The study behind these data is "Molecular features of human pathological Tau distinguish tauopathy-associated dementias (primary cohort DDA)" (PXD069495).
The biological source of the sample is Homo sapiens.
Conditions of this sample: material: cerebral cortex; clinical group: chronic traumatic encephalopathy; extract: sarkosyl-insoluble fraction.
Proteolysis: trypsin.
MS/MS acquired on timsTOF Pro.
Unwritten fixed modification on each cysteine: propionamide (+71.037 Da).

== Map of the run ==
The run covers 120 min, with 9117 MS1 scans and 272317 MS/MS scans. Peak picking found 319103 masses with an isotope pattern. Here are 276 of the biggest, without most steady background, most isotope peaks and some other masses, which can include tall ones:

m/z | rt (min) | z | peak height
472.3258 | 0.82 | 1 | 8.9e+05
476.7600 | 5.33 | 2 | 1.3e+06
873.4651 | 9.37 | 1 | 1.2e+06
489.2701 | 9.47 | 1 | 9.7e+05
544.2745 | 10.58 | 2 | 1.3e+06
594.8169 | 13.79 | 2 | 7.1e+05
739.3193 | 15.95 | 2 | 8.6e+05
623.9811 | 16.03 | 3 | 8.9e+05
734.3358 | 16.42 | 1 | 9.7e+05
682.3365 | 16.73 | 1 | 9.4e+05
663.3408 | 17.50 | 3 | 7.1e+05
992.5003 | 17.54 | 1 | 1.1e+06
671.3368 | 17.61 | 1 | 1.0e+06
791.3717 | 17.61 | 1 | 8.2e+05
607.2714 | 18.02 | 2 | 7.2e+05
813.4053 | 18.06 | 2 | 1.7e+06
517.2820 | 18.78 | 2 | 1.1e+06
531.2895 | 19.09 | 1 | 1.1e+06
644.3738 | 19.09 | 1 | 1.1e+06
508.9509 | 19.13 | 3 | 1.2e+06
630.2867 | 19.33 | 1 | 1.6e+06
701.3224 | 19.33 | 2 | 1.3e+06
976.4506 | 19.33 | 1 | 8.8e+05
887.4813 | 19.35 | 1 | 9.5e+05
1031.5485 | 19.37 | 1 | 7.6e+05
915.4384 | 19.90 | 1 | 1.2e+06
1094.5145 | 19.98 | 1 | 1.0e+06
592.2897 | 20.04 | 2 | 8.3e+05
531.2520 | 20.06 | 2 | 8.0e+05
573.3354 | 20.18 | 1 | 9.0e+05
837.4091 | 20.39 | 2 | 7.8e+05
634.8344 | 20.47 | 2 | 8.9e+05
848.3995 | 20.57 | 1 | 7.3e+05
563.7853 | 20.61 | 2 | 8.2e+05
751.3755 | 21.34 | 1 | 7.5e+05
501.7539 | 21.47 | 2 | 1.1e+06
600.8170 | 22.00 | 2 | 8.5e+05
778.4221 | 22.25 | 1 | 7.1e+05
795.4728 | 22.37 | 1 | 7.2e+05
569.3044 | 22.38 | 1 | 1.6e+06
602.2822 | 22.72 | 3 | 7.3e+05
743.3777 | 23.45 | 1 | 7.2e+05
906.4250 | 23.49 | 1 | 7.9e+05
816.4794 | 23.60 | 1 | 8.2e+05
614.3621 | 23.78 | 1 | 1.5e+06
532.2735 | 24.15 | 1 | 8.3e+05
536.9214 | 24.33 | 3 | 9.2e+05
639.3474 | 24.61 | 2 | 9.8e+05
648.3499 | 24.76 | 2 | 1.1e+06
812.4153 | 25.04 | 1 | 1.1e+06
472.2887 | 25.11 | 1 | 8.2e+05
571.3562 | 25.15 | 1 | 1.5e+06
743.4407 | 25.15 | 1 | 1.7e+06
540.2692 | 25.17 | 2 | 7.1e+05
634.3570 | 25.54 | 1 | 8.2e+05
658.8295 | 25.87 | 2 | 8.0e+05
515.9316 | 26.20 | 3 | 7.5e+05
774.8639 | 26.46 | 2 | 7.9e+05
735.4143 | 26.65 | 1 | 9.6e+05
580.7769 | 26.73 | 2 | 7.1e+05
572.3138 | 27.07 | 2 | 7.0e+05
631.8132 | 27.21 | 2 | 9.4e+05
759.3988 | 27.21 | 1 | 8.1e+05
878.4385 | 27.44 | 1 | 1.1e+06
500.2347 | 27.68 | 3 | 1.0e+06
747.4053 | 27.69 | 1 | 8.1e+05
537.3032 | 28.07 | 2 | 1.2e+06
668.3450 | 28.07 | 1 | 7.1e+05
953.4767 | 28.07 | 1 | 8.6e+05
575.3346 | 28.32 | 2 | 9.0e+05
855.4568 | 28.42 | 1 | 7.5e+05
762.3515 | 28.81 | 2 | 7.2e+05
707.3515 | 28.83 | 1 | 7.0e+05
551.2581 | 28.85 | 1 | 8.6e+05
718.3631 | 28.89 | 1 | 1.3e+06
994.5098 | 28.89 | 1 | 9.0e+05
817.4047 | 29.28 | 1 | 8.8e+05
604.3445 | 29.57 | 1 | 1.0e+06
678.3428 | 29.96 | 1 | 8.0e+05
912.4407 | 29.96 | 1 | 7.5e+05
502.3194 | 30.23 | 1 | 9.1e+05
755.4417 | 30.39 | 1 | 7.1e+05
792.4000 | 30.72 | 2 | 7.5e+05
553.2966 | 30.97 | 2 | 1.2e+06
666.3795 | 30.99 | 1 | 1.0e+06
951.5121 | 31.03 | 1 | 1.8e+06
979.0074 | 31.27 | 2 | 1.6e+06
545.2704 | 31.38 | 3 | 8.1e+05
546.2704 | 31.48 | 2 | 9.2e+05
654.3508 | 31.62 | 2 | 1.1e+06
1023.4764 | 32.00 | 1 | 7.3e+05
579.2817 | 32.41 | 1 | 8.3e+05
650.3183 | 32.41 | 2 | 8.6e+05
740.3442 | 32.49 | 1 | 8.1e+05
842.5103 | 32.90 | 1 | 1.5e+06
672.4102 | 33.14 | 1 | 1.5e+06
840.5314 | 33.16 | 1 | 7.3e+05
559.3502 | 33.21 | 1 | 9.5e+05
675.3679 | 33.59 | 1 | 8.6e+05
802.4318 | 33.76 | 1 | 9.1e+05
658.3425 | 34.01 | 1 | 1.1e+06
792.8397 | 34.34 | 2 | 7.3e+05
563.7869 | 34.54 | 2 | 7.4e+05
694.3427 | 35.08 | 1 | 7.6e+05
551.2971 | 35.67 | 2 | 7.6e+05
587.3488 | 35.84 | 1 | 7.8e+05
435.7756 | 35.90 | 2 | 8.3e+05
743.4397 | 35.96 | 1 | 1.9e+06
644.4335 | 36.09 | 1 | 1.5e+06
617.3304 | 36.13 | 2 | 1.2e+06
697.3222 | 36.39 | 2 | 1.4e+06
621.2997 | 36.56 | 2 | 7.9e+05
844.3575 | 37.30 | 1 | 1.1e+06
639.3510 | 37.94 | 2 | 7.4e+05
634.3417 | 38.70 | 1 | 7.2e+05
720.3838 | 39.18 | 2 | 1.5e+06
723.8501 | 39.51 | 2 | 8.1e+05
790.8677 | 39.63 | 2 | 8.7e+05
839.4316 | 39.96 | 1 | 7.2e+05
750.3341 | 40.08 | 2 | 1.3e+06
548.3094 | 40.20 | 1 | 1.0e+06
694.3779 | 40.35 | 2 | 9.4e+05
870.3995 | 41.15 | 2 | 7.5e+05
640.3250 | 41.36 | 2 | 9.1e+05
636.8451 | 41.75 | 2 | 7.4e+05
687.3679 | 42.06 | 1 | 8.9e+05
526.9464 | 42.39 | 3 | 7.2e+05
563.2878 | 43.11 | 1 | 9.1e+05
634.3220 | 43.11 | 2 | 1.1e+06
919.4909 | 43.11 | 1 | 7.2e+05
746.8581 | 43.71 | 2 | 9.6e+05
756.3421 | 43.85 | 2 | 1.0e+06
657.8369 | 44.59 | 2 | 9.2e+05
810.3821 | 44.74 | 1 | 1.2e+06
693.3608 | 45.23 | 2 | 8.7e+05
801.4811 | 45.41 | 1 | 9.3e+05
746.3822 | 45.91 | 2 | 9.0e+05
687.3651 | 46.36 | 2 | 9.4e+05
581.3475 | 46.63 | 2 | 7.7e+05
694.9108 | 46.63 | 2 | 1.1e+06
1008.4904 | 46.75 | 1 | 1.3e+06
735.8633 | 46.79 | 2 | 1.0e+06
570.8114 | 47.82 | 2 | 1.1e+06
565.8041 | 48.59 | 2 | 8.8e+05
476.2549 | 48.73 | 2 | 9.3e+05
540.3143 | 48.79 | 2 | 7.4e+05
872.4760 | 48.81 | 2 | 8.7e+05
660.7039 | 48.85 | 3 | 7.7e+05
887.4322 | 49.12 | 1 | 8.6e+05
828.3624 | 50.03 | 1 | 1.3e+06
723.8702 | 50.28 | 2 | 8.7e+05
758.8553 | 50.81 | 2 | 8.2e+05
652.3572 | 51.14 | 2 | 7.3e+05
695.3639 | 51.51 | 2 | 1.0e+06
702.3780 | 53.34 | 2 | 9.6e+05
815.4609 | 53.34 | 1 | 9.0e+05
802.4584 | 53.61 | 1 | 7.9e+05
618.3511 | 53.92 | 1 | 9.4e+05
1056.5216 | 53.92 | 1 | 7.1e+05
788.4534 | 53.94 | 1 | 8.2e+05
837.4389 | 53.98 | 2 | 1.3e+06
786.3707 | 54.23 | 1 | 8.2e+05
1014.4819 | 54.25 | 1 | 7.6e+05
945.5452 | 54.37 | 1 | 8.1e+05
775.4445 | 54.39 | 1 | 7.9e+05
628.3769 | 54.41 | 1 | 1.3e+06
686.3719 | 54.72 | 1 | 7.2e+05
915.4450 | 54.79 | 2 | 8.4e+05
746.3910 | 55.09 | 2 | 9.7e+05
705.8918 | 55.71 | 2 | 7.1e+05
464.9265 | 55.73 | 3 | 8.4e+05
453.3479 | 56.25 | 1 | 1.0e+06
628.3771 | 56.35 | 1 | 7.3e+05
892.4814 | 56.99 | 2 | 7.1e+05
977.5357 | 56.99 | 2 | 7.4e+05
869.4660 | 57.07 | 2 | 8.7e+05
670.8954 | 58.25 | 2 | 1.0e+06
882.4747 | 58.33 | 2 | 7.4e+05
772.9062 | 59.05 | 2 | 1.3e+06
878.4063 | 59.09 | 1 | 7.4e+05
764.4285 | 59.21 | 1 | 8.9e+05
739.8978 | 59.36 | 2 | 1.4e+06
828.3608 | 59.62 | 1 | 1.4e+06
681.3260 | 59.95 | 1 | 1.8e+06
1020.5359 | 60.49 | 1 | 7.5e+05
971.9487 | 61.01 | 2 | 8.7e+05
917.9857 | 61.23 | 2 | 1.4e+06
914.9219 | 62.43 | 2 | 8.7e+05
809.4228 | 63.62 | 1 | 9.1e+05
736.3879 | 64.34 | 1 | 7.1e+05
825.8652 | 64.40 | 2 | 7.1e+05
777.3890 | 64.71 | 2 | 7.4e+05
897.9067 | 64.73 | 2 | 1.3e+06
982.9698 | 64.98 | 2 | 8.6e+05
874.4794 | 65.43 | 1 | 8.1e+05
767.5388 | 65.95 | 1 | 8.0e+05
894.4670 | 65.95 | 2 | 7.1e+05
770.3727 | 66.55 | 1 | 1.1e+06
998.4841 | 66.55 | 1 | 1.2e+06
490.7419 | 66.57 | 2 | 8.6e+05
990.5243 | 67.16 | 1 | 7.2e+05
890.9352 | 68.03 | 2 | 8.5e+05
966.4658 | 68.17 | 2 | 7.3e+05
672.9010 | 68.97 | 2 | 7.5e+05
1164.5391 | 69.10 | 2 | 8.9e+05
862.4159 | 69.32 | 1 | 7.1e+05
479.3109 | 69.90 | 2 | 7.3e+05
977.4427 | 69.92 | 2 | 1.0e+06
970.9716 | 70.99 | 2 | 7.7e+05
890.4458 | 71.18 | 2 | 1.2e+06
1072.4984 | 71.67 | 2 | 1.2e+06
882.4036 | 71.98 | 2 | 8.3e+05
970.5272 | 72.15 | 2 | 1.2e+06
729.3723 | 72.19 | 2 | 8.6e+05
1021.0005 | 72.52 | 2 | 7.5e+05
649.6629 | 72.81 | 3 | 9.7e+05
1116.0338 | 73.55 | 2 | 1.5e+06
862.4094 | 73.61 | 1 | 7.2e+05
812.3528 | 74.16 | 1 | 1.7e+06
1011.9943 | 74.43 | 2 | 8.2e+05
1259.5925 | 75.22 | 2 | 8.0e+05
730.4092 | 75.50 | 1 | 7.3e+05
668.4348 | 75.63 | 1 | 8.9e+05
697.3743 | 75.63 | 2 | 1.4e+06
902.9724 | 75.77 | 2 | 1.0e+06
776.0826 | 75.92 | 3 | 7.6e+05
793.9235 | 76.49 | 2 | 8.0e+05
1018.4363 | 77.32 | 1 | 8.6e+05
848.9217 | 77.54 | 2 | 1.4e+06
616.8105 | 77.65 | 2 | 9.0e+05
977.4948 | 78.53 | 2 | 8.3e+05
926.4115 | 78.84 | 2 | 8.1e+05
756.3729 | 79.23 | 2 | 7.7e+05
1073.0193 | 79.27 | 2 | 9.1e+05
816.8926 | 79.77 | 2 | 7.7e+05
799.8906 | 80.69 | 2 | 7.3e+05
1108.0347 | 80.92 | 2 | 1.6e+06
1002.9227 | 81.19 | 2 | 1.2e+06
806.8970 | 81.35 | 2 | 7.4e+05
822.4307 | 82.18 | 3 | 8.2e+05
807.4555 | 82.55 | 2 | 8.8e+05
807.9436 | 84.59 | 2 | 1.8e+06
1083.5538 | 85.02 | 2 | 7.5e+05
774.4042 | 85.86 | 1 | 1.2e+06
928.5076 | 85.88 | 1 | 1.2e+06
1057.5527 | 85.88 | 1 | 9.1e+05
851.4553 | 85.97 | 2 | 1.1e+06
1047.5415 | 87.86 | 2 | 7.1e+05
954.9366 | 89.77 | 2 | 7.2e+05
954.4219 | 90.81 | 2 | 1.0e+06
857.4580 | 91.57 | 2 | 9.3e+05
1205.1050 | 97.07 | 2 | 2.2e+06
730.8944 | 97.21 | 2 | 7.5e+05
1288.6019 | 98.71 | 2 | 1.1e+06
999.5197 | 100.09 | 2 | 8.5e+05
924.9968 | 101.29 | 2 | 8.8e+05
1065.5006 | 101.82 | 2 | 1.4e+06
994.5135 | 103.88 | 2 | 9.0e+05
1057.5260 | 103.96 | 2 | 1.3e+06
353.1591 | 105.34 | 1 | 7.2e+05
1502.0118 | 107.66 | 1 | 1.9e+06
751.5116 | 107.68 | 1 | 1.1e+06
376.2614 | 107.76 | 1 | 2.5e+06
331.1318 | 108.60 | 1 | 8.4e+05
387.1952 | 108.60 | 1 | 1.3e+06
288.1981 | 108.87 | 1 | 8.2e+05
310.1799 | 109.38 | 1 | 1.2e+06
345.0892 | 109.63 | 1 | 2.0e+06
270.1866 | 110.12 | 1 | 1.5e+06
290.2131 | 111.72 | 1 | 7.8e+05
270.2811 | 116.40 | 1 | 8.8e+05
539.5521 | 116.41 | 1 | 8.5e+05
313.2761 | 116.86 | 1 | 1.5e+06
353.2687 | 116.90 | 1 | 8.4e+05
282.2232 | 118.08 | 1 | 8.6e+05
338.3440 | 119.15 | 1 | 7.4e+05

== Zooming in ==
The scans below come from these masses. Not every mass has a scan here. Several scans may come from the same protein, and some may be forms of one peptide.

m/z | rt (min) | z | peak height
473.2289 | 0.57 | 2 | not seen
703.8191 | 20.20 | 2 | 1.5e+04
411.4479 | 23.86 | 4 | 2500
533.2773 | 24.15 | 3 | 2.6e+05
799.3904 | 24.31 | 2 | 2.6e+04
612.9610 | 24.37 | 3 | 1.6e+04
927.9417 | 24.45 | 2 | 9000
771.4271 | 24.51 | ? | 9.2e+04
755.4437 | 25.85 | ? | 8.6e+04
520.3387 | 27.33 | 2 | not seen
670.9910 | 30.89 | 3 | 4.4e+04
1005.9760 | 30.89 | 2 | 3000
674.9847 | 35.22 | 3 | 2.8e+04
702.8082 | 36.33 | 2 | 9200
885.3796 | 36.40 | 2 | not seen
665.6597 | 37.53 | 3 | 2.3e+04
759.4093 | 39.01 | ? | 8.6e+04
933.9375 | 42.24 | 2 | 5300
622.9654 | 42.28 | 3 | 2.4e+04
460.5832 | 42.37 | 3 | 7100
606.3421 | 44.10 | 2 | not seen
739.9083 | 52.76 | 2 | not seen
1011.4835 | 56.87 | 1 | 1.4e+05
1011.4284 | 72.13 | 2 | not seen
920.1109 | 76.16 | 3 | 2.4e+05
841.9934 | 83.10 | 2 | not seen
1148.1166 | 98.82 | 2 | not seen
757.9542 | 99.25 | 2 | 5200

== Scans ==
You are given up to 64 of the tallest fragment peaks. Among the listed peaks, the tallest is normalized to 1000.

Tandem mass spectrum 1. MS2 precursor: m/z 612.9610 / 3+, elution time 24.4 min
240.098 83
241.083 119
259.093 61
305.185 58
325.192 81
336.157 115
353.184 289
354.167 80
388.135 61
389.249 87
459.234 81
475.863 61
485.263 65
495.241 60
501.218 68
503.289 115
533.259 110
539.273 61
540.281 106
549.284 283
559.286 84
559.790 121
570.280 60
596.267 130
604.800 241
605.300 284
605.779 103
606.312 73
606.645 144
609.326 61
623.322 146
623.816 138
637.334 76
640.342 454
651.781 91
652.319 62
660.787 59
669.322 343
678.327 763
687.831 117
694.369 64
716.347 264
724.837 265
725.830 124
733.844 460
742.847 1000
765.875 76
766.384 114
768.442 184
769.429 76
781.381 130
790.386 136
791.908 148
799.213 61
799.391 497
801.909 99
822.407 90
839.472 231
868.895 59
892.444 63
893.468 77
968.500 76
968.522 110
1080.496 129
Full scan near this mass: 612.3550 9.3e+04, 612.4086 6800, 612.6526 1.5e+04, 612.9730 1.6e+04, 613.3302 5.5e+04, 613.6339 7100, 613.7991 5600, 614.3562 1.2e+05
Fragment matches: no assignments
Candidate: no peptide assigned

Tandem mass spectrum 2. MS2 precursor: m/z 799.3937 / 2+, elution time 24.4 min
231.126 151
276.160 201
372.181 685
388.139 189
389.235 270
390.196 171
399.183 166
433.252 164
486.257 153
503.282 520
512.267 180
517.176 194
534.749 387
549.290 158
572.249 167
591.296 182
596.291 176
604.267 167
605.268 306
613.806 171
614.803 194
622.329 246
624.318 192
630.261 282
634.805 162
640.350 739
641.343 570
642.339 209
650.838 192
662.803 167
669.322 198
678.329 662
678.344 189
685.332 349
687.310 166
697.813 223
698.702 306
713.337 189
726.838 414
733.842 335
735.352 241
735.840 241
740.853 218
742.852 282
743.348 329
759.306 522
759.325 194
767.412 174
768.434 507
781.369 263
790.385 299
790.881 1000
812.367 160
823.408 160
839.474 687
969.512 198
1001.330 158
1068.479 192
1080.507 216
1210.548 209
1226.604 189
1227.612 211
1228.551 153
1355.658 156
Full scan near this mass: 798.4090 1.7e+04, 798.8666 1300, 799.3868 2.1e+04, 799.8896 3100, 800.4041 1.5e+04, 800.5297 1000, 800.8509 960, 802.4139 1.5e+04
Fragment matches: 276.160 (y2+) | 372.181 (b3+) | 388.139 (EEE internal) | 389.235 (y3+) | 486.257 (y4-NH3+) | 503.282 (y4+) | 517.176 (EEEE internal) | 549.290 (y9++) | 605.268 (b10++) | 613.806 (y10++) | 622.329 (y5-H2O+) | 630.261 (b5+) | 640.350 (y5+) | 669.322 (y11-H2O++) | 678.329 (y11++) | 733.842 (y12-H2O++) | 742.852 (y12++) | 743.348 (y12++ M+1) | 759.306 (b6+) | 768.434 (y6+) | 790.385 (p-H2O++) | 790.881 (p-NH3++) | 839.474 (y7+) | 1226.604 (y10+) | 1227.612 (y10+ M+1) | 1355.658 (y11+)
Candidate: LEEEEEAKHNLEK
Estimated probability: 99%
Close rivals: none in contention
Source protein: Myosin-9 (MYH9, P35579)

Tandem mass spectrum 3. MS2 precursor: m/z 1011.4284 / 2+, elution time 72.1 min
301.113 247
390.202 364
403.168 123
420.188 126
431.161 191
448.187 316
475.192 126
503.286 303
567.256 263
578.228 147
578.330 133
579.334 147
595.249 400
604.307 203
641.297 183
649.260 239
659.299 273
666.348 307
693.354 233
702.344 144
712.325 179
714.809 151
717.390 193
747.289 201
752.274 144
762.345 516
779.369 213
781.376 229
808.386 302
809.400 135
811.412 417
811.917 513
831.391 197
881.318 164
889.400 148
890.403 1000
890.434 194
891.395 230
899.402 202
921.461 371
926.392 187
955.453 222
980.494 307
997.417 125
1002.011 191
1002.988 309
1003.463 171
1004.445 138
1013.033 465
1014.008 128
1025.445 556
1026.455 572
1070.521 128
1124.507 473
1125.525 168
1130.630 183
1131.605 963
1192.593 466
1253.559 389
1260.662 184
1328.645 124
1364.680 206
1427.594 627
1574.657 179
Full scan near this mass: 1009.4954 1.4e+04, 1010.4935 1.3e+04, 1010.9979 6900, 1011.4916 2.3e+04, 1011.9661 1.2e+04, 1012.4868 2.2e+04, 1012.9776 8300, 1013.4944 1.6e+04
Fragment matches: 301.113 (b3+) | 390.202 (y3+) | 403.168 (CEV internal) | 420.188 (a4+) | 431.161 (b4-NH3+) | 448.187 (b4+) | 503.286 (y4+) | 567.256 (a5+) | 578.228 (b5-NH3+) | 595.249 (b5+) | 666.348 (y5+) | 752.274 (b6-NH3+) | 781.376 (y6+) | 881.318 (b7-NH3+) | 997.417 (b8+) | 1025.445 (y8+) | 1026.455 (y8+ M+1) | 1124.507 (y9+) | 1253.559 (y10+) | 1427.594 (y11+) | 1574.657 (y12+)
Candidate: GNEFFCEVDEDYIQDK
Estimated probability: 99%
Close rivals: none in contention
Source protein: Casein kinase II subunit beta (CSNK2B, P67870)

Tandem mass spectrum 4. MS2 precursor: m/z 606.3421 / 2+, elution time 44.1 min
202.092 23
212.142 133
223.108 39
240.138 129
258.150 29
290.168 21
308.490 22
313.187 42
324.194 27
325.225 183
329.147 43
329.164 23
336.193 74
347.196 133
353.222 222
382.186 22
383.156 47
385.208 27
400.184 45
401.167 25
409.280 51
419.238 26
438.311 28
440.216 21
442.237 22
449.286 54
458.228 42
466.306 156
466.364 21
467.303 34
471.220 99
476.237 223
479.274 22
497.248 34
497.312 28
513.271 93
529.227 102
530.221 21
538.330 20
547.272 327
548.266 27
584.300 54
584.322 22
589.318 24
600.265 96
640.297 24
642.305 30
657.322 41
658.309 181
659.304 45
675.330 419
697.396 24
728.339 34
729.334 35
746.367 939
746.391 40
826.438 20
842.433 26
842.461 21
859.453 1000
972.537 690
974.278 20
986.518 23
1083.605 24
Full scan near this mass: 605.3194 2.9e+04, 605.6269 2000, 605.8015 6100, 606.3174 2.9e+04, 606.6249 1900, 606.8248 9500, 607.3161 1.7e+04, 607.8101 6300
Fragment matches: 212.142 (a2+) | 223.108 (b2-NH3+) | 240.138 (b2+) | 325.225 (a3+) | 329.147 (AQE internal) | 336.193 (b3-NH3+) | 353.222 (b3+) | 438.311 (a4+) | 449.286 (b4-NH3+) | 466.306 (b4+) | 746.391 (y6+) | 842.433 (y7-NH3+) | 859.453 (y7+) | 972.537 (y8+) | 1083.605 (y9-NH3+)
Candidate: [-17.0265]-QKIIDAQEKR
Estimated probability: 65%
Close rivals: none in contention
Source protein: Ras GTPase-activating protein nGAP (RASAL2, Q9UJF2) (or a close relative), if the peptide is right

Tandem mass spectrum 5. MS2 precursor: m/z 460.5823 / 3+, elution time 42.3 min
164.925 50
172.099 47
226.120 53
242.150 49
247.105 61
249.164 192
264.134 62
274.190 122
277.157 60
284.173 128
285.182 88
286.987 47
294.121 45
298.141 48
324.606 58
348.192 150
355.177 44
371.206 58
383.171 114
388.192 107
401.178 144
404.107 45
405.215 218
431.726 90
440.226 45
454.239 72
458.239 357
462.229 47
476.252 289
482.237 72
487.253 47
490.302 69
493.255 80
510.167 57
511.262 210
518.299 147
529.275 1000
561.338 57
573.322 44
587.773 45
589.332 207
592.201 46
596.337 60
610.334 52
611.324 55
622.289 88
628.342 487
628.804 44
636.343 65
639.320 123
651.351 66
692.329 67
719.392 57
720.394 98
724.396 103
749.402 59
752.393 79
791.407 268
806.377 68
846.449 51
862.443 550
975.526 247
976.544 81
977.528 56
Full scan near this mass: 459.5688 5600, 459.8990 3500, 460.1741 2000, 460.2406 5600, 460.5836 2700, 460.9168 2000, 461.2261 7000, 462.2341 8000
Fragment matches: 242.150 (b2+) | 277.157 (YL internal) | 284.173 (y2+) | 348.192 (YLA internal) | 371.206 (y3+) | 383.171 (ASSH internal) | 388.192 (b3-NH3+) | 405.215 (b3+) | 431.726 (y8++) | 440.226 (y4-H2O+) | 458.239 (y4+) | 476.252 (QYLA internal) | 490.302 (a4+) | 511.262 (y5-H2O+) | 518.299 (b4+) | 529.275 (y5+) | 561.338 (a5+) | 589.332 (b5+) | 610.334 (y6-H2O+) | 628.342 (y6+) | 752.393 (b6+) | 791.407 (y7+) | 862.443 (y8+) | 975.526 (y9+)
Candidate: IQYLAYVASSHK
Estimated probability: 99%
Close rivals: none in contention
Source protein: Myosin-9 (MYH9, P35579)

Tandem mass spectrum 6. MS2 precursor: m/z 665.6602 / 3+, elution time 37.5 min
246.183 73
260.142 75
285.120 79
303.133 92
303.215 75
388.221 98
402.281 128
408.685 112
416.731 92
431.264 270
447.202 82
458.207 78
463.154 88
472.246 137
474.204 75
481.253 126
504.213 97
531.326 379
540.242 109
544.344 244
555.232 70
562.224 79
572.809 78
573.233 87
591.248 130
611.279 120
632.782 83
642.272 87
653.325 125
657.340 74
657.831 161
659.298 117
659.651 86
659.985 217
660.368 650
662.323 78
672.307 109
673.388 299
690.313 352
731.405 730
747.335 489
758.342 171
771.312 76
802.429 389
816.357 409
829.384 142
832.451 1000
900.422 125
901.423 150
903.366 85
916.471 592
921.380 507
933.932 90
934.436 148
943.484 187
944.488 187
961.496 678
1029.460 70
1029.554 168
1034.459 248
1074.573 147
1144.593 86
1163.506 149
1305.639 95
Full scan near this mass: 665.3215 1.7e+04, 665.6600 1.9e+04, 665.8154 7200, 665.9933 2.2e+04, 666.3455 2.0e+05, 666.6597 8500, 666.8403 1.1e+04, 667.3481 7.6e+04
Fragment matches: 260.142 (b2+) | 303.215 (y2+) | 402.281 (y3+) | 416.731 (y7++) | 472.246 (y8-H2O++) | 474.204 (GCLE internal) | 481.253 (y8++) | 504.213 (b4+) | 531.326 (y4+) | 573.233 (b5-H2O+) | 591.248 (b5+) | 632.782 (b11++) | 653.325 (y11++) | 659.298 (b12-H2O++) | 659.651 (p-H2O+++) | 659.985 (p-NH3+++) | 660.368 (y5+) | 672.307 (b6-H2O+) | 690.313 (b6+) | 731.405 (y6+) | 747.335 (b7+) | 832.451 (y7+) | 903.366 (b8-H2O+) | 921.380 (b8+) | 933.932 (y16++) | 934.436 (y16++ M+1) | 943.484 (y8-H2O+) | 944.488 (y8-H2O+ M+1) | 961.496 (y8+) | 1034.459 (b9+) | 1074.573 (y9+) | 1163.506 (b10+) | 1305.639 (y11+)
Candidate: KMEDSVGCLETAEEVKR
Estimated probability: 99%
Close rivals: none in contention
Source protein: Myosin-9 (MYH9, P35579)
Apparently also in the isolation window: TSNLNEELGQVK, charge 2, m/z 666.35; its peaks: 246.183 (y2+) | 431.264 (y4+) | 544.344 (y5+) | 673.388 (y6+) | 802.429 (y7+) | 901.423 (b8+) | 916.471 (y8+) | 1029.554 (y9+)

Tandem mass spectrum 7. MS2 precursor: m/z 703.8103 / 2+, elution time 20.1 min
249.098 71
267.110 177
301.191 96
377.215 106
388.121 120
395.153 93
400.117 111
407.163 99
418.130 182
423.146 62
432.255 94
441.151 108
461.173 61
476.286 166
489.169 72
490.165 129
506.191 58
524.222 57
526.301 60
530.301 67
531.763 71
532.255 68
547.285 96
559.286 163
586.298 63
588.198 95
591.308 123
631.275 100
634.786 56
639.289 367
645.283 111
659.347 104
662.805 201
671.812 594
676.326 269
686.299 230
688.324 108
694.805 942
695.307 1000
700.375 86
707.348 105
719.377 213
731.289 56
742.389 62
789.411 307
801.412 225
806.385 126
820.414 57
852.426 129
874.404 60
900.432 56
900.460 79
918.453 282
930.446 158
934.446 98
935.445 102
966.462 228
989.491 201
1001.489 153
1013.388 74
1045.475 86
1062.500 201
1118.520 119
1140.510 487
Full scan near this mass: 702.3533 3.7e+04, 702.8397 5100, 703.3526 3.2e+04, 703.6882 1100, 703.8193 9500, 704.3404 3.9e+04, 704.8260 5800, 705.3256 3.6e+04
Fragment matches: no assignments
Candidate: not identified

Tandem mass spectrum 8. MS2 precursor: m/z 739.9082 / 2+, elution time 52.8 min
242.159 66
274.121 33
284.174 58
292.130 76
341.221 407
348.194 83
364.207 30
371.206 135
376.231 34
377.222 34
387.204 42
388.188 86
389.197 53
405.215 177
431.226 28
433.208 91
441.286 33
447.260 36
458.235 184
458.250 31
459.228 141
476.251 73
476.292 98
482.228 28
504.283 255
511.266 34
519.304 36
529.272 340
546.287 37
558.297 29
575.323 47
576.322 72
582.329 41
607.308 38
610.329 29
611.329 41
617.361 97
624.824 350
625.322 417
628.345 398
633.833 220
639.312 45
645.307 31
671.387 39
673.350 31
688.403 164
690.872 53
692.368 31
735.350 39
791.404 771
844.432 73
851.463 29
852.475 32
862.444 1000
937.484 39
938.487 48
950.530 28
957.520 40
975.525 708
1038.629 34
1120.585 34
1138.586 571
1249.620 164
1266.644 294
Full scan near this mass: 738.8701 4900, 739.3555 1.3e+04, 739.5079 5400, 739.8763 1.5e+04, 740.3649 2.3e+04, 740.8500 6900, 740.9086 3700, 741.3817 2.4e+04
Relative to scan 5, this peptide measures about 99.08 Da heavier. Recurring here: that scan's y2+, y3+, y4+, y5+, y6+, y7+, y8+ and y9+. Shifted by that mass: that scan's b2+ to 341.221 (b3+ here), b3+ to 504.283 (b4+ here), b4+ to 617.361 (b5+ here), b5+ to 688.403 (b6+ here), b6+ to 851.463 (b7+ here).
Fragment matches: 284.174 (y2+) | 292.130 (QY internal) | 341.221 (b3+) | 348.194 (YLA internal) | 371.206 (y3+) | 387.204 (y7-H2O++) | 405.215 (IQY internal) | 447.260 (LAYV internal) | 458.235 (y4+) | 476.251 (QYLA internal) | 504.283 (b4+) | 511.266 (y5-H2O+) | 529.272 (y5+) | 610.329 (y6-H2O+) | 617.361 (b5+) | 624.824 (y11-H2O++) | 625.322 (y11-NH3++) | 628.345 (y6+) | 633.833 (y11++) | 671.387 (b6-NH3+) | 688.403 (b6+) | 791.404 (y7+) | 844.432 (y8-H2O+) | 851.463 (b7+) | 862.444 (y8+) | 950.530 (b8+) | 957.520 (y9-H2O+) | 975.525 (y9+) | 1120.585 (y10-H2O+) | 1138.586 (y10+) | 1249.620 (y11-NH3+) | 1266.644 (y11+)
Candidate: VIQYLAYVASSHK
Estimated probability: 99%
Close rivals: none in contention
Source protein: Myosin-9 (MYH9, P35579)

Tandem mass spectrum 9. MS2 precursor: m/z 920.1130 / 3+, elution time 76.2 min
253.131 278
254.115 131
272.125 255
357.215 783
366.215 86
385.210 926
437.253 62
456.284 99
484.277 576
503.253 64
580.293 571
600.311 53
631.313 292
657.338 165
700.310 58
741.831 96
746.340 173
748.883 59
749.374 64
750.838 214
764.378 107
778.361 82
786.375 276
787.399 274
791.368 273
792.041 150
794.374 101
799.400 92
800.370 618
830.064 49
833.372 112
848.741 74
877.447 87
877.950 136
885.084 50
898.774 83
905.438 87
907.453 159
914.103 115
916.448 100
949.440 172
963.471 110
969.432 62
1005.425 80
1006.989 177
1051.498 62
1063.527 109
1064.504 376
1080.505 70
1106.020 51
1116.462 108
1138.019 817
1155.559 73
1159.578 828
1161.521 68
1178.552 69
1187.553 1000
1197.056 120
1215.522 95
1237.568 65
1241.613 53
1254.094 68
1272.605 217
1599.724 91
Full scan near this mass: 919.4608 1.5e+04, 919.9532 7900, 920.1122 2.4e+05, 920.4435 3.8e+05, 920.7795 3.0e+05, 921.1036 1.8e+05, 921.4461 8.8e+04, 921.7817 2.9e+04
Fragment matches: 503.253 (y5+) | 791.368 (y15-H2O++) | 800.370 (y15++) | 877.447 (y8+) | 914.103 (p-H2O+++) | 1159.578 (b11+) | 1237.568 (y23-NH3++) | 1272.605 (y24-H2O++) | 1599.724 (y15+)
Candidate: VPATALCVFDAHDGEVNAVQFSPGSR
Estimated probability: 55%
Close rivals: none in contention
Source protein: Autophagy-related protein 16-1 (ATG16L1, Q676U5), if the peptide is right

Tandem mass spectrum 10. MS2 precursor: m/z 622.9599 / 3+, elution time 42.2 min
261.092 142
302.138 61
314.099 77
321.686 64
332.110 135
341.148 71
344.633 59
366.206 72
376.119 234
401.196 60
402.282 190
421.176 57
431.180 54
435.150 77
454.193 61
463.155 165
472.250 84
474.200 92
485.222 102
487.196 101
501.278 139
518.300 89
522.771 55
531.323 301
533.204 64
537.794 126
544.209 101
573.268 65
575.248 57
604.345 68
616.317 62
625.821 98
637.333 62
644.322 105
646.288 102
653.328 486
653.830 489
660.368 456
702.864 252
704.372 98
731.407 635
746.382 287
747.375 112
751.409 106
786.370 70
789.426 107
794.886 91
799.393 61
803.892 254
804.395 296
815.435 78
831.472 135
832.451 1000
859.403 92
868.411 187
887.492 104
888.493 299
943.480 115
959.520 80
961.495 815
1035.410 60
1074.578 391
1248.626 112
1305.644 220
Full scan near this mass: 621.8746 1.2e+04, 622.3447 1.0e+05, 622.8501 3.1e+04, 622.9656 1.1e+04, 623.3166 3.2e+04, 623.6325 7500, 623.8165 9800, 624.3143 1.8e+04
Compared with scan 6, this peptide measures about 128.10 Da lighter. Shared peaks include scan 6's y4+, y5+, y6+, y7+, y8+, y9+, y11+ and y11++. Shifted by that mass: scan 6's b4+ to 376.119 (b3+ here), b5+ to 463.155 (b4+ here), b10+ to 1035.410 (b9+ here).
Fragment matches: 261.092 (b2+) | 314.099 (EDS-H2O internal) | 321.686 (y5-H2O++) | 332.110 (EDS internal) | 366.206 (y6++) | 376.119 (b3+) | 402.282 (y3+) | 431.180 (EDSV internal) | 463.155 (b4+) | 472.250 (y8-H2O++) | 474.200 (GCLE internal) | 531.323 (y4+) | 537.794 (y9++) | 544.209 (b5-H2O+) | 644.322 (y11-H2O++) | 653.328 (y11++) | 653.830 (y11++ M+1) | 660.368 (y5+) | 702.864 (y12++) | 731.407 (y6+) | 746.382 (y13++) | 794.886 (y14-H2O++) | 803.892 (y14++) | 804.395 (y14++ M+1) | 815.435 (y7-NH3+) | 832.451 (y7+) | 859.403 (y15-H2O++) | 868.411 (y15++) | 943.480 (y8-H2O+) | 961.495 (y8+) | 1035.410 (b9+) | 1074.578 (y9+) | 1248.626 (y10+) | 1305.644 (y11+)
Candidate: MEDSVGCLETAEEVKR
Estimated probability: 99%
Close rivals: none in contention
Source protein: Myosin-9 (MYH9, P35579)

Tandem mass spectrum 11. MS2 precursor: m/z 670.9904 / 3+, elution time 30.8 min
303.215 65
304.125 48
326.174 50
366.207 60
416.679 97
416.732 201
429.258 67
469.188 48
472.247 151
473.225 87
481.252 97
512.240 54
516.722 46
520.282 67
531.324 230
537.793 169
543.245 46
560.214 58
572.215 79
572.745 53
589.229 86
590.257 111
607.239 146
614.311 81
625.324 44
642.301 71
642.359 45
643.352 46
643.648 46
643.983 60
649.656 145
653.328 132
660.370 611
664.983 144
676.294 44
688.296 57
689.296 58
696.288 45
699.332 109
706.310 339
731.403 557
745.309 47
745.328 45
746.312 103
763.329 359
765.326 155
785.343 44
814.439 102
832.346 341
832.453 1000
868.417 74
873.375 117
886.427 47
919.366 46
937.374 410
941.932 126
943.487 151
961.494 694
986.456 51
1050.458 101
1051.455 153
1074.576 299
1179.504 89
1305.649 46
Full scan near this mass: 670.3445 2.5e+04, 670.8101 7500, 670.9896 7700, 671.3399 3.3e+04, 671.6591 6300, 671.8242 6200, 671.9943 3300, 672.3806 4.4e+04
Compared with scan 6, this peptide measures about 15.99 Da heavier. The peaks in common include scan 6's y6+, y7+, y7++, y8+, y8++, y9+, y11+ and y11++. Shifted by that mass: that scan's b5+ to 607.239, b6+ to 706.310, b7+ to 763.329, b8+ to 937.374, b9+ to 1050.458.
Fragment matches: 303.215 (y2+) | 304.125 (b5++) | 366.207 (y6++) | 416.732 (y7++) | 469.188 (b8++) | 472.247 (y8-H2O++) | 481.252 (y8++) | 516.722 (b9-H2O++) | 531.324 (y4+) | 537.793 (y9++) | 543.245 (b5-CH4SO+) | 589.229 (b5-H2O+) | 590.257 (b10++) | 607.239 (b5+) | 642.359 (y5-H2O+) | 649.656 (p-CH4SO+++) | 653.328 (y11++) | 660.370 (y5+) | 664.983 (p-H2O+++) | 676.294 (b12++) | 688.296 (b6-H2O+) | 699.332 (b7-CH4SO+) | 706.310 (b6+) | 731.403 (y6+) | 745.309 (b7-H2O+) | 746.312 (b7-NH3+) | 763.329 (b7+) | 814.439 (y7-H2O+) | 832.453 (y7+) | 868.417 (y15++) | 873.375 (b8-CH4SO+) | 919.366 (b8-H2O+) | 937.374 (b8+) | 941.932 (y16++) | 943.487 (y8-H2O+) | 961.494 (y8+) | 986.456 (b9-CH4SO+) | 1050.458 (b9+) | 1074.576 (y9+) | 1179.504 (b10+) | 1305.649 (y11+)
Candidate: KM[+15.9949]EDSVGCLETAEEVKR
Estimated probability: 99%
Close rivals: none in contention
Source protein: Myosin-9 (MYH9, P35579)

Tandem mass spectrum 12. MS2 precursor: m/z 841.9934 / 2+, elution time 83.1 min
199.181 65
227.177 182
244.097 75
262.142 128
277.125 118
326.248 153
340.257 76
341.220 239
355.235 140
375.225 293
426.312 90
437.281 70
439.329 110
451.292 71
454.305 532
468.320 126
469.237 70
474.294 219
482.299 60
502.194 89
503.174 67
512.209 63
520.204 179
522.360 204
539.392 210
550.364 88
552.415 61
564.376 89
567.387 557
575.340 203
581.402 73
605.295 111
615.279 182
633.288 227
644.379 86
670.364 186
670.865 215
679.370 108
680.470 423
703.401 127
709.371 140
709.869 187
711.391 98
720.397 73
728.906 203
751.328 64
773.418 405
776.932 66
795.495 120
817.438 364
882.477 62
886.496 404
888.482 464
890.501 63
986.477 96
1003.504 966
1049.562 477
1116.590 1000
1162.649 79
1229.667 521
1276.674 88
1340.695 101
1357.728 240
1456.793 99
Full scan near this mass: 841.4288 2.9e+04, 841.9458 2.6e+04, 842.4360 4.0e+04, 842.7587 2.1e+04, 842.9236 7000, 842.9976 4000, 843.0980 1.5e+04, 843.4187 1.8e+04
Fragment matches: 199.181 (a2+) | 227.177 (b2+) | 262.142 (y2+) | 326.248 (b3+) | 341.220 (LVQ internal) | 355.235 (QLL internal) | 375.225 (y3+) | 437.281 (b4-NH3+) | 454.305 (b4+) | 474.294 (y4+) | 539.392 (a5+) | 550.364 (b5-NH3+) | 567.387 (b5+) | 575.340 (y5+) | 670.364 (y12-H2O++) | 670.865 (y12-NH3++) | 679.370 (y12++) | 680.470 (b6+) | 703.401 (y6+) | 720.397 (y13-NH3++) | 728.906 (y13++) | 776.932 (y14-NH3++) | 795.495 (b7+) | 817.438 (y7+) | 888.482 (y8+) | 986.477 (y9-NH3+) | 1003.504 (y9+) | 1116.590 (y10+) | 1229.667 (y11+) | 1340.695 (y12-NH3+) | 1357.728 (y12+) | 1456.793 (y13+)
Candidate: LLVQLLDANQTVLDK
Estimated probability: 99%
Close rivals: none in contention
Source protein: F-box only protein 27 (FBXO27, Q8NI29)
Apparently also in the isolation window: EFENLYIENLELR, charge 2, m/z 841.43; its peaks: 520.204 (b4+) | 633.288 (b5+) | 773.418 (y6+) | 886.496 (y7+) | 1049.562 (y8+) | 1162.649 (y9+)

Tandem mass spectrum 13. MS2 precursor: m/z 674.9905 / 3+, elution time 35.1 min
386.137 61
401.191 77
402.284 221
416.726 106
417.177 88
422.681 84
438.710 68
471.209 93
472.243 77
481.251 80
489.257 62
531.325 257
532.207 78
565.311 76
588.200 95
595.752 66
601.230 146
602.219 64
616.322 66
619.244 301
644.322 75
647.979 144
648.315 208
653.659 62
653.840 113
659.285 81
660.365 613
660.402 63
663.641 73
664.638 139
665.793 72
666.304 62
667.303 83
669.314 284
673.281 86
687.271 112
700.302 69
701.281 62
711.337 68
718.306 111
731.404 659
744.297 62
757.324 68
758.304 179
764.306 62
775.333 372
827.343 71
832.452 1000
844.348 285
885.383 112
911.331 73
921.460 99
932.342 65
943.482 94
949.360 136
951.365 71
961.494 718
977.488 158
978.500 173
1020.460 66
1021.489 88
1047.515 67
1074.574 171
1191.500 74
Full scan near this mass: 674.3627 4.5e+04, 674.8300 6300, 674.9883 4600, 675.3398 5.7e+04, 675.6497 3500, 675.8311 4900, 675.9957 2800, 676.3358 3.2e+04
Compared with scan 6, this peptide measures about 27.99 Da heavier. Recurring here: that scan's y4+, y5+, y6+, y7+, y7++, y8+, y8++ and y9+. Moved by the same mass: scan 6's b4+ to 532.207, b5+ to 619.244, b6+ to 718.306, b7+ to 775.333, b10+ to 1191.500.
Fragment matches: 402.284 (y3+) | 416.726 (y7++) | 417.177 (b3+) | 472.243 (y8-H2O++) | 481.251 (y8++) | 531.325 (y4+) | 532.207 (b4+) | 601.230 (b5-H2O+) | 602.219 (b5-NH3+) | 619.244 (b5+) | 644.322 (y11-H2O++) | 660.365 (y5+) | 669.314 (p-NH3+++) | 673.281 (b12-H2O++) | 700.302 (b6-H2O+) | 701.281 (b6-NH3+) | 718.306 (b6+) | 731.404 (y6+) | 757.324 (b7-H2O+) | 758.304 (b7-NH3+) | 775.333 (b7+) | 832.452 (y7+) | 932.342 (b8-NH3+) | 943.482 (y8-H2O+) | 961.494 (y8+) | 1074.574 (y9+) | 1191.500 (b10+)
Candidate: [+27.9949]-KMEDSVGCLETAEEVKR
Estimated probability: 90%
Close rivals: none in contention
Source protein: Myosin-9 (MYH9, P35579)

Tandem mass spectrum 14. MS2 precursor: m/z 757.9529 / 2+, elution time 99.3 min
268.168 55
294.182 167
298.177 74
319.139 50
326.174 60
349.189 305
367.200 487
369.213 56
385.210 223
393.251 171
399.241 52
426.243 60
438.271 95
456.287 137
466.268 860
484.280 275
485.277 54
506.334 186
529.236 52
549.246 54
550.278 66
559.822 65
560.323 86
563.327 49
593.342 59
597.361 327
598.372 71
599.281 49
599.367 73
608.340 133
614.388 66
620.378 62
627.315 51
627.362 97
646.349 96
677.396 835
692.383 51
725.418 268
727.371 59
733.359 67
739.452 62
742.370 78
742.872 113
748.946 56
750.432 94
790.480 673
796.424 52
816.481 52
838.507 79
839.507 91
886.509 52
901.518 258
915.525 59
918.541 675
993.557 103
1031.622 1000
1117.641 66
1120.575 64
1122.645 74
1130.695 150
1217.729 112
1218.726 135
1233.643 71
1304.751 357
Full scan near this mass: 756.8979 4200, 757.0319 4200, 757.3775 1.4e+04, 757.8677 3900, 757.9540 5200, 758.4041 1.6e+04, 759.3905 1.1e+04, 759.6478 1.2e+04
Fragment matches: 294.182 (y2+) | 367.200 (b4-H2O+) | 385.210 (b4+) | 393.251 (y3+) | 466.268 (b5-H2O+) | 484.280 (b5+) | 506.334 (y4+) | 597.361 (b6+) | 620.378 (y5+) | 677.396 (y6+) | 725.418 (b7+) | 748.946 (p-H2O++) | 790.480 (y7+) | 838.507 (b8+) | 901.518 (y8-NH3+) | 918.541 (y8+) | 1031.622 (y9+) | 1122.645 (b11+) | 1130.695 (y10+)
Candidate: [+27.9949]-VISGVLQLGNIVFK
Estimated probability: 45%
Close rivals: [+27.9949]-VIGSVLQLGNIVFK [40%]
Source protein: Myosin-9 (MYH9, P35579), if the peptide is right

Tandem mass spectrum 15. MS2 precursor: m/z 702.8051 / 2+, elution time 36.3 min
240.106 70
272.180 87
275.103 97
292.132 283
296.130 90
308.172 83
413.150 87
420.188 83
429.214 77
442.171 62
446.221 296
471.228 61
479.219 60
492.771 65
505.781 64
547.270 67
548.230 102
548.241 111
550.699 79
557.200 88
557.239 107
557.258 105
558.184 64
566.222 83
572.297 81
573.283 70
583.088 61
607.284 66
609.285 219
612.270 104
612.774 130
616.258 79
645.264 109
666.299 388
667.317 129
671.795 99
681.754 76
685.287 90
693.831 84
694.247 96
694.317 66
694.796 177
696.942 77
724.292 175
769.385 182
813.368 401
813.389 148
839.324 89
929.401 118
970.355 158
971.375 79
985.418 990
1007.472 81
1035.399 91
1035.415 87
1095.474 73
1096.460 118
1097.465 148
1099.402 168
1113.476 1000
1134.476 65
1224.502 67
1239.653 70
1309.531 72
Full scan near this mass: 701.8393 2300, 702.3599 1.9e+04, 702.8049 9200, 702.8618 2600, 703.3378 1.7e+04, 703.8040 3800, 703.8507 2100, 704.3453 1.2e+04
Fragment matches: 275.103 (b2-NH3+) | 292.132 (b2+) | 420.188 (b3+) | 446.221 (y3+) | 548.241 (y9-H2O++) | 557.239 (y9++) | 609.285 (y4+) | 612.270 (y10-H2O++) | 612.774 (y10-H2O++ M+1) | 666.299 (y5+) | 813.368 (y6+) | 985.418 (y8+) | 1095.474 (y9-H2O+) | 1096.460 (y9-NH3+) | 1097.465 (y9-NH3+ M+1) | 1113.476 (y9+) | 1224.502 (y10-NH3+)
Candidate: YQQGDFGYCPR
Estimated probability: 99%
Close rivals: none in contention
Source protein: Casein kinase II subunit beta (CSNK2B, P67870)

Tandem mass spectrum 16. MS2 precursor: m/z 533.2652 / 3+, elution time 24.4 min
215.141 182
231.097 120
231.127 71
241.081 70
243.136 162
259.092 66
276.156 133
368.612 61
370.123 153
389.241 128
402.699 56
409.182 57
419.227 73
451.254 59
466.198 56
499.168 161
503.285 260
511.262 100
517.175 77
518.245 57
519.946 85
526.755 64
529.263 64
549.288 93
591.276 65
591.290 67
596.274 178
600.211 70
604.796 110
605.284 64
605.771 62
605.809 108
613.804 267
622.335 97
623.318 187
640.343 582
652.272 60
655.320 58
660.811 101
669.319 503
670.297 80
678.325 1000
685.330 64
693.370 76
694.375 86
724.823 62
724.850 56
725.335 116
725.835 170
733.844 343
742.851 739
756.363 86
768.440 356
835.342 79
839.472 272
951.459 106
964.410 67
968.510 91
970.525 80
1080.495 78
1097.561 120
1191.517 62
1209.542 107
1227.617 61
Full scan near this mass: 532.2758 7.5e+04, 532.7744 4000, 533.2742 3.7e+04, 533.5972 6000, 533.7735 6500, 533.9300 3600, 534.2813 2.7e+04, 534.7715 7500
The same neutral mass as scan 2, in a different charge state and at about the same time. Recurring here: that scan's y4+, y5+, y6+, y7+, y9++, y10++, y11++ and y12++.
Fragment matches: 215.141 (a2+) | 231.097 (EE-CO internal) | 241.081 (EE-H2O internal) | 243.136 (b2+) | 259.092 (EE internal) | 276.156 (y2+) | 389.241 (y3+) | 503.285 (y4+) | 549.288 (y9++) | 596.274 (b10-H2O++) | 604.796 (y10-H2O++) | 613.804 (y10++) | 622.335 (y5-H2O+) | 623.318 (y5-NH3+) | 640.343 (y5+) | 669.319 (y11-H2O++) | 678.325 (y11++) | 733.844 (y12-H2O++) | 742.851 (y12++) | 768.440 (y6+) | 839.472 (y7+) | 968.510 (y8+) | 1097.561 (y9+) | 1191.517 (b10-H2O+) | 1209.542 (b10+)
Candidate: LEEEEEAKHNLEK
Estimated probability: 99%
Close rivals: none in contention
Source protein: Myosin-9 (MYH9, P35579)

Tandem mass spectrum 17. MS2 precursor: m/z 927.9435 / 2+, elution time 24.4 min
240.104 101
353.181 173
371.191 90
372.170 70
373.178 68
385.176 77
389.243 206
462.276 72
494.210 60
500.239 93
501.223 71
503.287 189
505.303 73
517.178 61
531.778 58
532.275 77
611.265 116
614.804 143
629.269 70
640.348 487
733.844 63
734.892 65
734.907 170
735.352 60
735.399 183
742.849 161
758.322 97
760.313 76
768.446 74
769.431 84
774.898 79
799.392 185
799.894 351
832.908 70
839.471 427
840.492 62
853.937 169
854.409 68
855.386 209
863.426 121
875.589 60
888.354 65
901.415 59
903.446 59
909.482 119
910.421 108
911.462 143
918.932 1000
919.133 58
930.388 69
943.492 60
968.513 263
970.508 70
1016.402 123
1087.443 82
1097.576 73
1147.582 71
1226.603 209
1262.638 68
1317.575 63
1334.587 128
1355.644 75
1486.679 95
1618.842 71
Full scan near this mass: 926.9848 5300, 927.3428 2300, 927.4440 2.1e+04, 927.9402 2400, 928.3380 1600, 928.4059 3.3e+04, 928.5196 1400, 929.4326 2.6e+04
Against scan 16, this peptide measures about 257.10 Da heavier. The peaks in common include that scan's y3+, y4+, y5+, y6+, y7+, y8+, y9+ and y12++. Moved by the same mass: scan 16's b2+ to 500.239 (b4+ here).
Fragment matches: 353.181 (b3-H2O+) | 371.191 (b3+) | 389.243 (y3+) | 500.239 (b4+) | 501.223 (LEEE internal) | 503.287 (y4+) | 517.178 (EEEE internal) | 611.265 (b5-H2O+) | 629.269 (b5+) | 640.348 (y5+) | 733.844 (y12-H2O++) | 742.849 (y12++) | 758.322 (b6+) | 768.446 (y6+) | 799.392 (y13++) | 799.894 (y13++ M+1) | 839.471 (y7+) | 854.409 (y14-H2O++) | 863.426 (y14++) | 918.932 (p-H2O++) | 968.513 (y8+) | 1016.402 (b8+) | 1087.443 (b9+) | 1097.576 (y9+) | 1226.603 (y10+) | 1334.587 (b11-H2O+) | 1355.644 (y11+)
Candidate: EQLEEEEEAKHNLEK
Estimated probability: 99%
Close rivals: none in contention
Source protein: Myosin-9 (MYH9, P35579)

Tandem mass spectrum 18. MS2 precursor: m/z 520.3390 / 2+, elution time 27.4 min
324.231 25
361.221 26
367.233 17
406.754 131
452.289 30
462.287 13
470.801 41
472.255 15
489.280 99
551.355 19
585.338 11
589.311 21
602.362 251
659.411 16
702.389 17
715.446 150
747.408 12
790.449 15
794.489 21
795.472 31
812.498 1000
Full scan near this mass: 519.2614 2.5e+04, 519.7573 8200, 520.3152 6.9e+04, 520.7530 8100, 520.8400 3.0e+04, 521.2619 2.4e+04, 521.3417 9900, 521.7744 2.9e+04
Fragment matches: 324.231 (PLL internal) | 361.221 (y3+) | 406.754 (y7++) | 452.289 (PLLQ internal) | 462.287 (y8-NH3++) | 470.801 (y8++) | 472.255 (y4-NH3+) | 489.280 (y4+) | 551.355 (PLLQV internal) | 585.338 (y5-NH3+) | 602.362 (y5+) | 715.446 (y6+) | 794.489 (y7-H2O+) | 795.472 (y7-NH3+) | 812.498 (y7+)
Candidate: VKPLLQVSR
Estimated probability: 98%
Close rivals: none in contention
Source protein: Myosin-9 (MYH9, P35579)

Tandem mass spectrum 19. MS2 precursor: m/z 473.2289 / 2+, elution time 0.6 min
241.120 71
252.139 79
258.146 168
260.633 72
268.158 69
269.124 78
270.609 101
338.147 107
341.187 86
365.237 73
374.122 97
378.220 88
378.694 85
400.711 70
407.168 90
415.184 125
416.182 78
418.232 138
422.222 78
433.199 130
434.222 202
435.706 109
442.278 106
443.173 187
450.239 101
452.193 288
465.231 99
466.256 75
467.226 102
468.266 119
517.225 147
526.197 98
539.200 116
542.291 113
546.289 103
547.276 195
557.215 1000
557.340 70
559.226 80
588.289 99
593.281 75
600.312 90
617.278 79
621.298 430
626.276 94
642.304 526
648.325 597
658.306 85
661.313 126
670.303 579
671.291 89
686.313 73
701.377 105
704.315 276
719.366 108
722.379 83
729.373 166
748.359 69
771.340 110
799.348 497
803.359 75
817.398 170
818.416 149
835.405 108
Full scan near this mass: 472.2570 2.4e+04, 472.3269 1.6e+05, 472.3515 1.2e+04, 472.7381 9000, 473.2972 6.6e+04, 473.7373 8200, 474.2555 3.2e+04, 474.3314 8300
Fragment matches: no assignments
Candidate: none found

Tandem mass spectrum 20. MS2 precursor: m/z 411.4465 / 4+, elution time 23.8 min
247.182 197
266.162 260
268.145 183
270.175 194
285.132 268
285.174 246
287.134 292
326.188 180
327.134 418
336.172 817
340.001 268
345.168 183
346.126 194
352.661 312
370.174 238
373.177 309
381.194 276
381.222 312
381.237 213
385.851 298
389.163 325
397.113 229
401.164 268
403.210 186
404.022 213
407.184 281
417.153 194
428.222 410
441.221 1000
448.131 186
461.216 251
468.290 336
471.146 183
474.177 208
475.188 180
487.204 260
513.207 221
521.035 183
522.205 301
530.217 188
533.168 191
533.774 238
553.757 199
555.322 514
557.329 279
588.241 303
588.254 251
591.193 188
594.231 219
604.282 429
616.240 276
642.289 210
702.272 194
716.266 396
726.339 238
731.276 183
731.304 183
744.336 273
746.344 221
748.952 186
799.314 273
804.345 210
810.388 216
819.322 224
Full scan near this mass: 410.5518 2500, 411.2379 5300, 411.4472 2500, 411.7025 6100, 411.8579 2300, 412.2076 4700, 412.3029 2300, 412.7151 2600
Fragment matches: 266.162 (y2-H2O+) | 401.164 (b7++) | 407.184 (p-NH3++++) | 468.290 (y4+) | 555.322 (y5+) | 588.241 (b10++)
Candidate: AGEEHYNCISALHK
Estimated probability: 60%
Close rivals: none in contention
Source protein: ATPase WRNIP1 (WRNIP1, Q96S55), if the peptide is right

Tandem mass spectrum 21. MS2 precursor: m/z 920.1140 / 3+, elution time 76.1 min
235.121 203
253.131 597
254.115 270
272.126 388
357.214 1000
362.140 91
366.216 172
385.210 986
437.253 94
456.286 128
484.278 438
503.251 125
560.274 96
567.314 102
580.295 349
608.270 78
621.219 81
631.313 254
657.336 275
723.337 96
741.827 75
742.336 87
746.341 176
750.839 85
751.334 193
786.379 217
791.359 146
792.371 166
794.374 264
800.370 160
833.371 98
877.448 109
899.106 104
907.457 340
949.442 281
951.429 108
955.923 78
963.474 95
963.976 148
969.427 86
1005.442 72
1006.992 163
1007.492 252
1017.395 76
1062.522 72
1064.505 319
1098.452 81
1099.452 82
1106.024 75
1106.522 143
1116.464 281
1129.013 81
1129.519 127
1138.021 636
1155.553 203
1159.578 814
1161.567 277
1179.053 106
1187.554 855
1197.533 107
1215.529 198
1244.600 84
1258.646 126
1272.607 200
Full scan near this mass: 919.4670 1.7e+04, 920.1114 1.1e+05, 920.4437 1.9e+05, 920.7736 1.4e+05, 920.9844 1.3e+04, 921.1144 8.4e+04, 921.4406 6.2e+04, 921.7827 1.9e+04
Fragment matches: 503.251 (y5+) | 791.359 (y15-H2O++) | 800.370 (y15++) | 877.448 (y8+) | 1062.522 (y10+) | 1159.578 (b11+) | 1272.607 (y12-H2O+)
Candidate: VPATALCVFDAHDGEVNAVQFSPGSR
Estimated probability: 60%
Close rivals: none in contention
Source protein: Autophagy-related protein 16-1 (ATG16L1, Q676U5), if the peptide is right

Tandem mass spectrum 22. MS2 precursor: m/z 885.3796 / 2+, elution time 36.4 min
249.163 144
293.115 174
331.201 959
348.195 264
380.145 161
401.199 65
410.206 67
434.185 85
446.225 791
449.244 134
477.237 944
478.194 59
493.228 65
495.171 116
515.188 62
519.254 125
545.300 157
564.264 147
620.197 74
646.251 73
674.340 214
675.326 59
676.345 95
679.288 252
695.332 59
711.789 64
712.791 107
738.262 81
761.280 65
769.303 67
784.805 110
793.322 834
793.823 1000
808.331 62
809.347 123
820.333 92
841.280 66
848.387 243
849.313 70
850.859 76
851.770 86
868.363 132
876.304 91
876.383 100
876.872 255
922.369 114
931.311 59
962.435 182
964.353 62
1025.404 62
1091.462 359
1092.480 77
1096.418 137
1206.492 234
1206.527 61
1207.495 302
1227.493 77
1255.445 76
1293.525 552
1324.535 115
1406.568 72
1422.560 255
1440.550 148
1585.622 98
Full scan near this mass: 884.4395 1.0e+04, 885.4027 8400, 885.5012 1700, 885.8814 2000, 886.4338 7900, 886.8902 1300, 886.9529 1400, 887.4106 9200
Fragment matches: 293.115 (YE internal) | 331.201 (y3+) | 348.195 (b3+) | 380.145 (YES internal) | 446.225 (y4+) | 477.237 (b4+) | 493.228 (LYES internal) | 495.171 (YESD internal) | 545.300 (y5+) | 564.264 (b5+) | 674.340 (y6+) | 679.288 (b6+) | 711.789 (y12++) | 784.805 (y13-NH3++) | 793.322 (y13++) | 793.823 (y13++ M+1) | 808.331 (b7+) | 848.387 (y7+) | 876.383 (p-H2O++) | 876.872 (p-NH3++) | 922.369 (b8+) | 962.435 (y8+) | 1091.462 (y9+) | 1096.418 (b9+) | 1206.492 (y10+) | 1207.495 (y10+ M+1) | 1293.525 (y11+) | 1324.535 (b11+) | 1422.560 (y12+) | 1585.622 (y13+)
Candidate: ALYESDENCEVDPSK
Estimated probability: 99%
Close rivals: none in contention
Source protein: Ras GTPase-activating protein nGAP (RASAL2, Q9UJF2) (or a close relative)

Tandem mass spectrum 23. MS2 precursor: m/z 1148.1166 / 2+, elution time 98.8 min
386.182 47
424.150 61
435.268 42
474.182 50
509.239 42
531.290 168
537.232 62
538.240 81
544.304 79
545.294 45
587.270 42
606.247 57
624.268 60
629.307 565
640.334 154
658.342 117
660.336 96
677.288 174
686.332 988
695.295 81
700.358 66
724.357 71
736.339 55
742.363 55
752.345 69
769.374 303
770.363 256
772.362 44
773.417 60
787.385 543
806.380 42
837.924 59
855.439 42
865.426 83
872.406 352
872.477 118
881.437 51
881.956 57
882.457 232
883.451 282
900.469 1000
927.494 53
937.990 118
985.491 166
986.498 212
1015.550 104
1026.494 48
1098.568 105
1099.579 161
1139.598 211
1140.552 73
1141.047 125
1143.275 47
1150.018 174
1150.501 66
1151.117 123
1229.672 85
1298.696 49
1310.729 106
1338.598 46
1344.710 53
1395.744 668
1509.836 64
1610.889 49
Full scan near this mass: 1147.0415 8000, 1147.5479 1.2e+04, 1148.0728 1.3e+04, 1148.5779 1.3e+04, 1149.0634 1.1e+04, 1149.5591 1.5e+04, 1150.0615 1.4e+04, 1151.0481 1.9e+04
Fragment matches: 474.182 (ETNE internal) | 544.304 (b5+) | 629.307 (y6+) | 640.334 (b6-H2O+) | 658.342 (b6+) | 686.332 (y7+) | 769.374 (b7-H2O+) | 770.363 (b7-NH3+) | 787.385 (b7+) | 872.406 (y8+) | 872.477 (a8+) | 882.457 (b8-H2O+) | 883.451 (b8-NH3+) | 900.469 (b8+) | 985.491 (y9+) | 1098.568 (y10+) | 1139.598 (p-NH3++) | 1298.696 (y12+) | 1310.729 (b12+) | 1395.744 (y13+)
Candidate: SLLETNEIPSLILWGPPGCGK
Estimated probability: 99%
Close rivals: none in contention
Source protein: ATPase WRNIP1 (WRNIP1, Q96S55)

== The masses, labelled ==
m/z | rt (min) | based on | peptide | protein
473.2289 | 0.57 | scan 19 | unlabelled | -
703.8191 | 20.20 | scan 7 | unlabelled | -
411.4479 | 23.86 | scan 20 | AGEEHYNCISALHK (uncertain) | WRNIP1, if the peptide is right
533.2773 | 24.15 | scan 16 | LEEEEEAKHNLEK | MYH9
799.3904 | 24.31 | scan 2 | LEEEEEAKHNLEK | MYH9
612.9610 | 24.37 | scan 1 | unlabelled | -
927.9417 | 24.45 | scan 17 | EQLEEEEEAKHNLEK | MYH9
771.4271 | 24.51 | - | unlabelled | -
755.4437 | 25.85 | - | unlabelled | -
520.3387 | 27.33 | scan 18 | VKPLLQVSR | MYH9
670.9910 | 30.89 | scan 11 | KM[+15.9949]EDSVGCLETAEEVKR | MYH9
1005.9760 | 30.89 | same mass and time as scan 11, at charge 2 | KM[+15.9949]EDSVGCLETAEEVKR | MYH9
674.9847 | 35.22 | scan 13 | [+27.9949]-KMEDSVGCLETAEEVKR | MYH9
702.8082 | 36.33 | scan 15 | YQQGDFGYCPR | CSNK2B
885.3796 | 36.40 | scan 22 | ALYESDENCEVDPSK | RASAL2 (or a close relative)
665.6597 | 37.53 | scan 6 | KMEDSVGCLETAEEVKR | MYH9
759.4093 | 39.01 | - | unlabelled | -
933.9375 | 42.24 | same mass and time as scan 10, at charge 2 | MEDSVGCLETAEEVKR | MYH9
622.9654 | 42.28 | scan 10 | MEDSVGCLETAEEVKR | MYH9
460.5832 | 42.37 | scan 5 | IQYLAYVASSHK | MYH9
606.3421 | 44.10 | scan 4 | [-17.0265]-QKIIDAQEKR (uncertain) | RASAL2 (or a close relative), if the peptide is right
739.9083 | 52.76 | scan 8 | VIQYLAYVASSHK | MYH9
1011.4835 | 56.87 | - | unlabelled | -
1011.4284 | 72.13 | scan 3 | GNEFFCEVDEDYIQDK | CSNK2B
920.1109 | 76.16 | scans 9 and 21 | VPATALCVFDAHDGEVNAVQFSPGSR (uncertain) | ATG16L1, if the peptide is right
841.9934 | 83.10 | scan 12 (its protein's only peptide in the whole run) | LLVQLLDANQTVLDK | FBXO27 (rests on one peptide)
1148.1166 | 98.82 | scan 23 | SLLETNEIPSLILWGPPGCGK | WRNIP1
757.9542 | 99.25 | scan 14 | [+27.9949]-VISGVLQLGNIVFK (only a guess) | MYH9, if the peptide is right

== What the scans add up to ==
- Scans 2, 5, 6, 8, 10, 11, 13, 16, 17 and 18: 7 peptides of Myosin-9 (MYH9, P35579). These scans cover residues 187-199, 834-842, 1343-1357 and 1372-1388 of its 1960 residues. Scan 14 may belong here too.
- Scans 3 and 15: 2 peptides of Casein kinase II subunit beta (CSNK2B, P67870). These scans cover residues 18-33 and 101-111 of its 215 residues.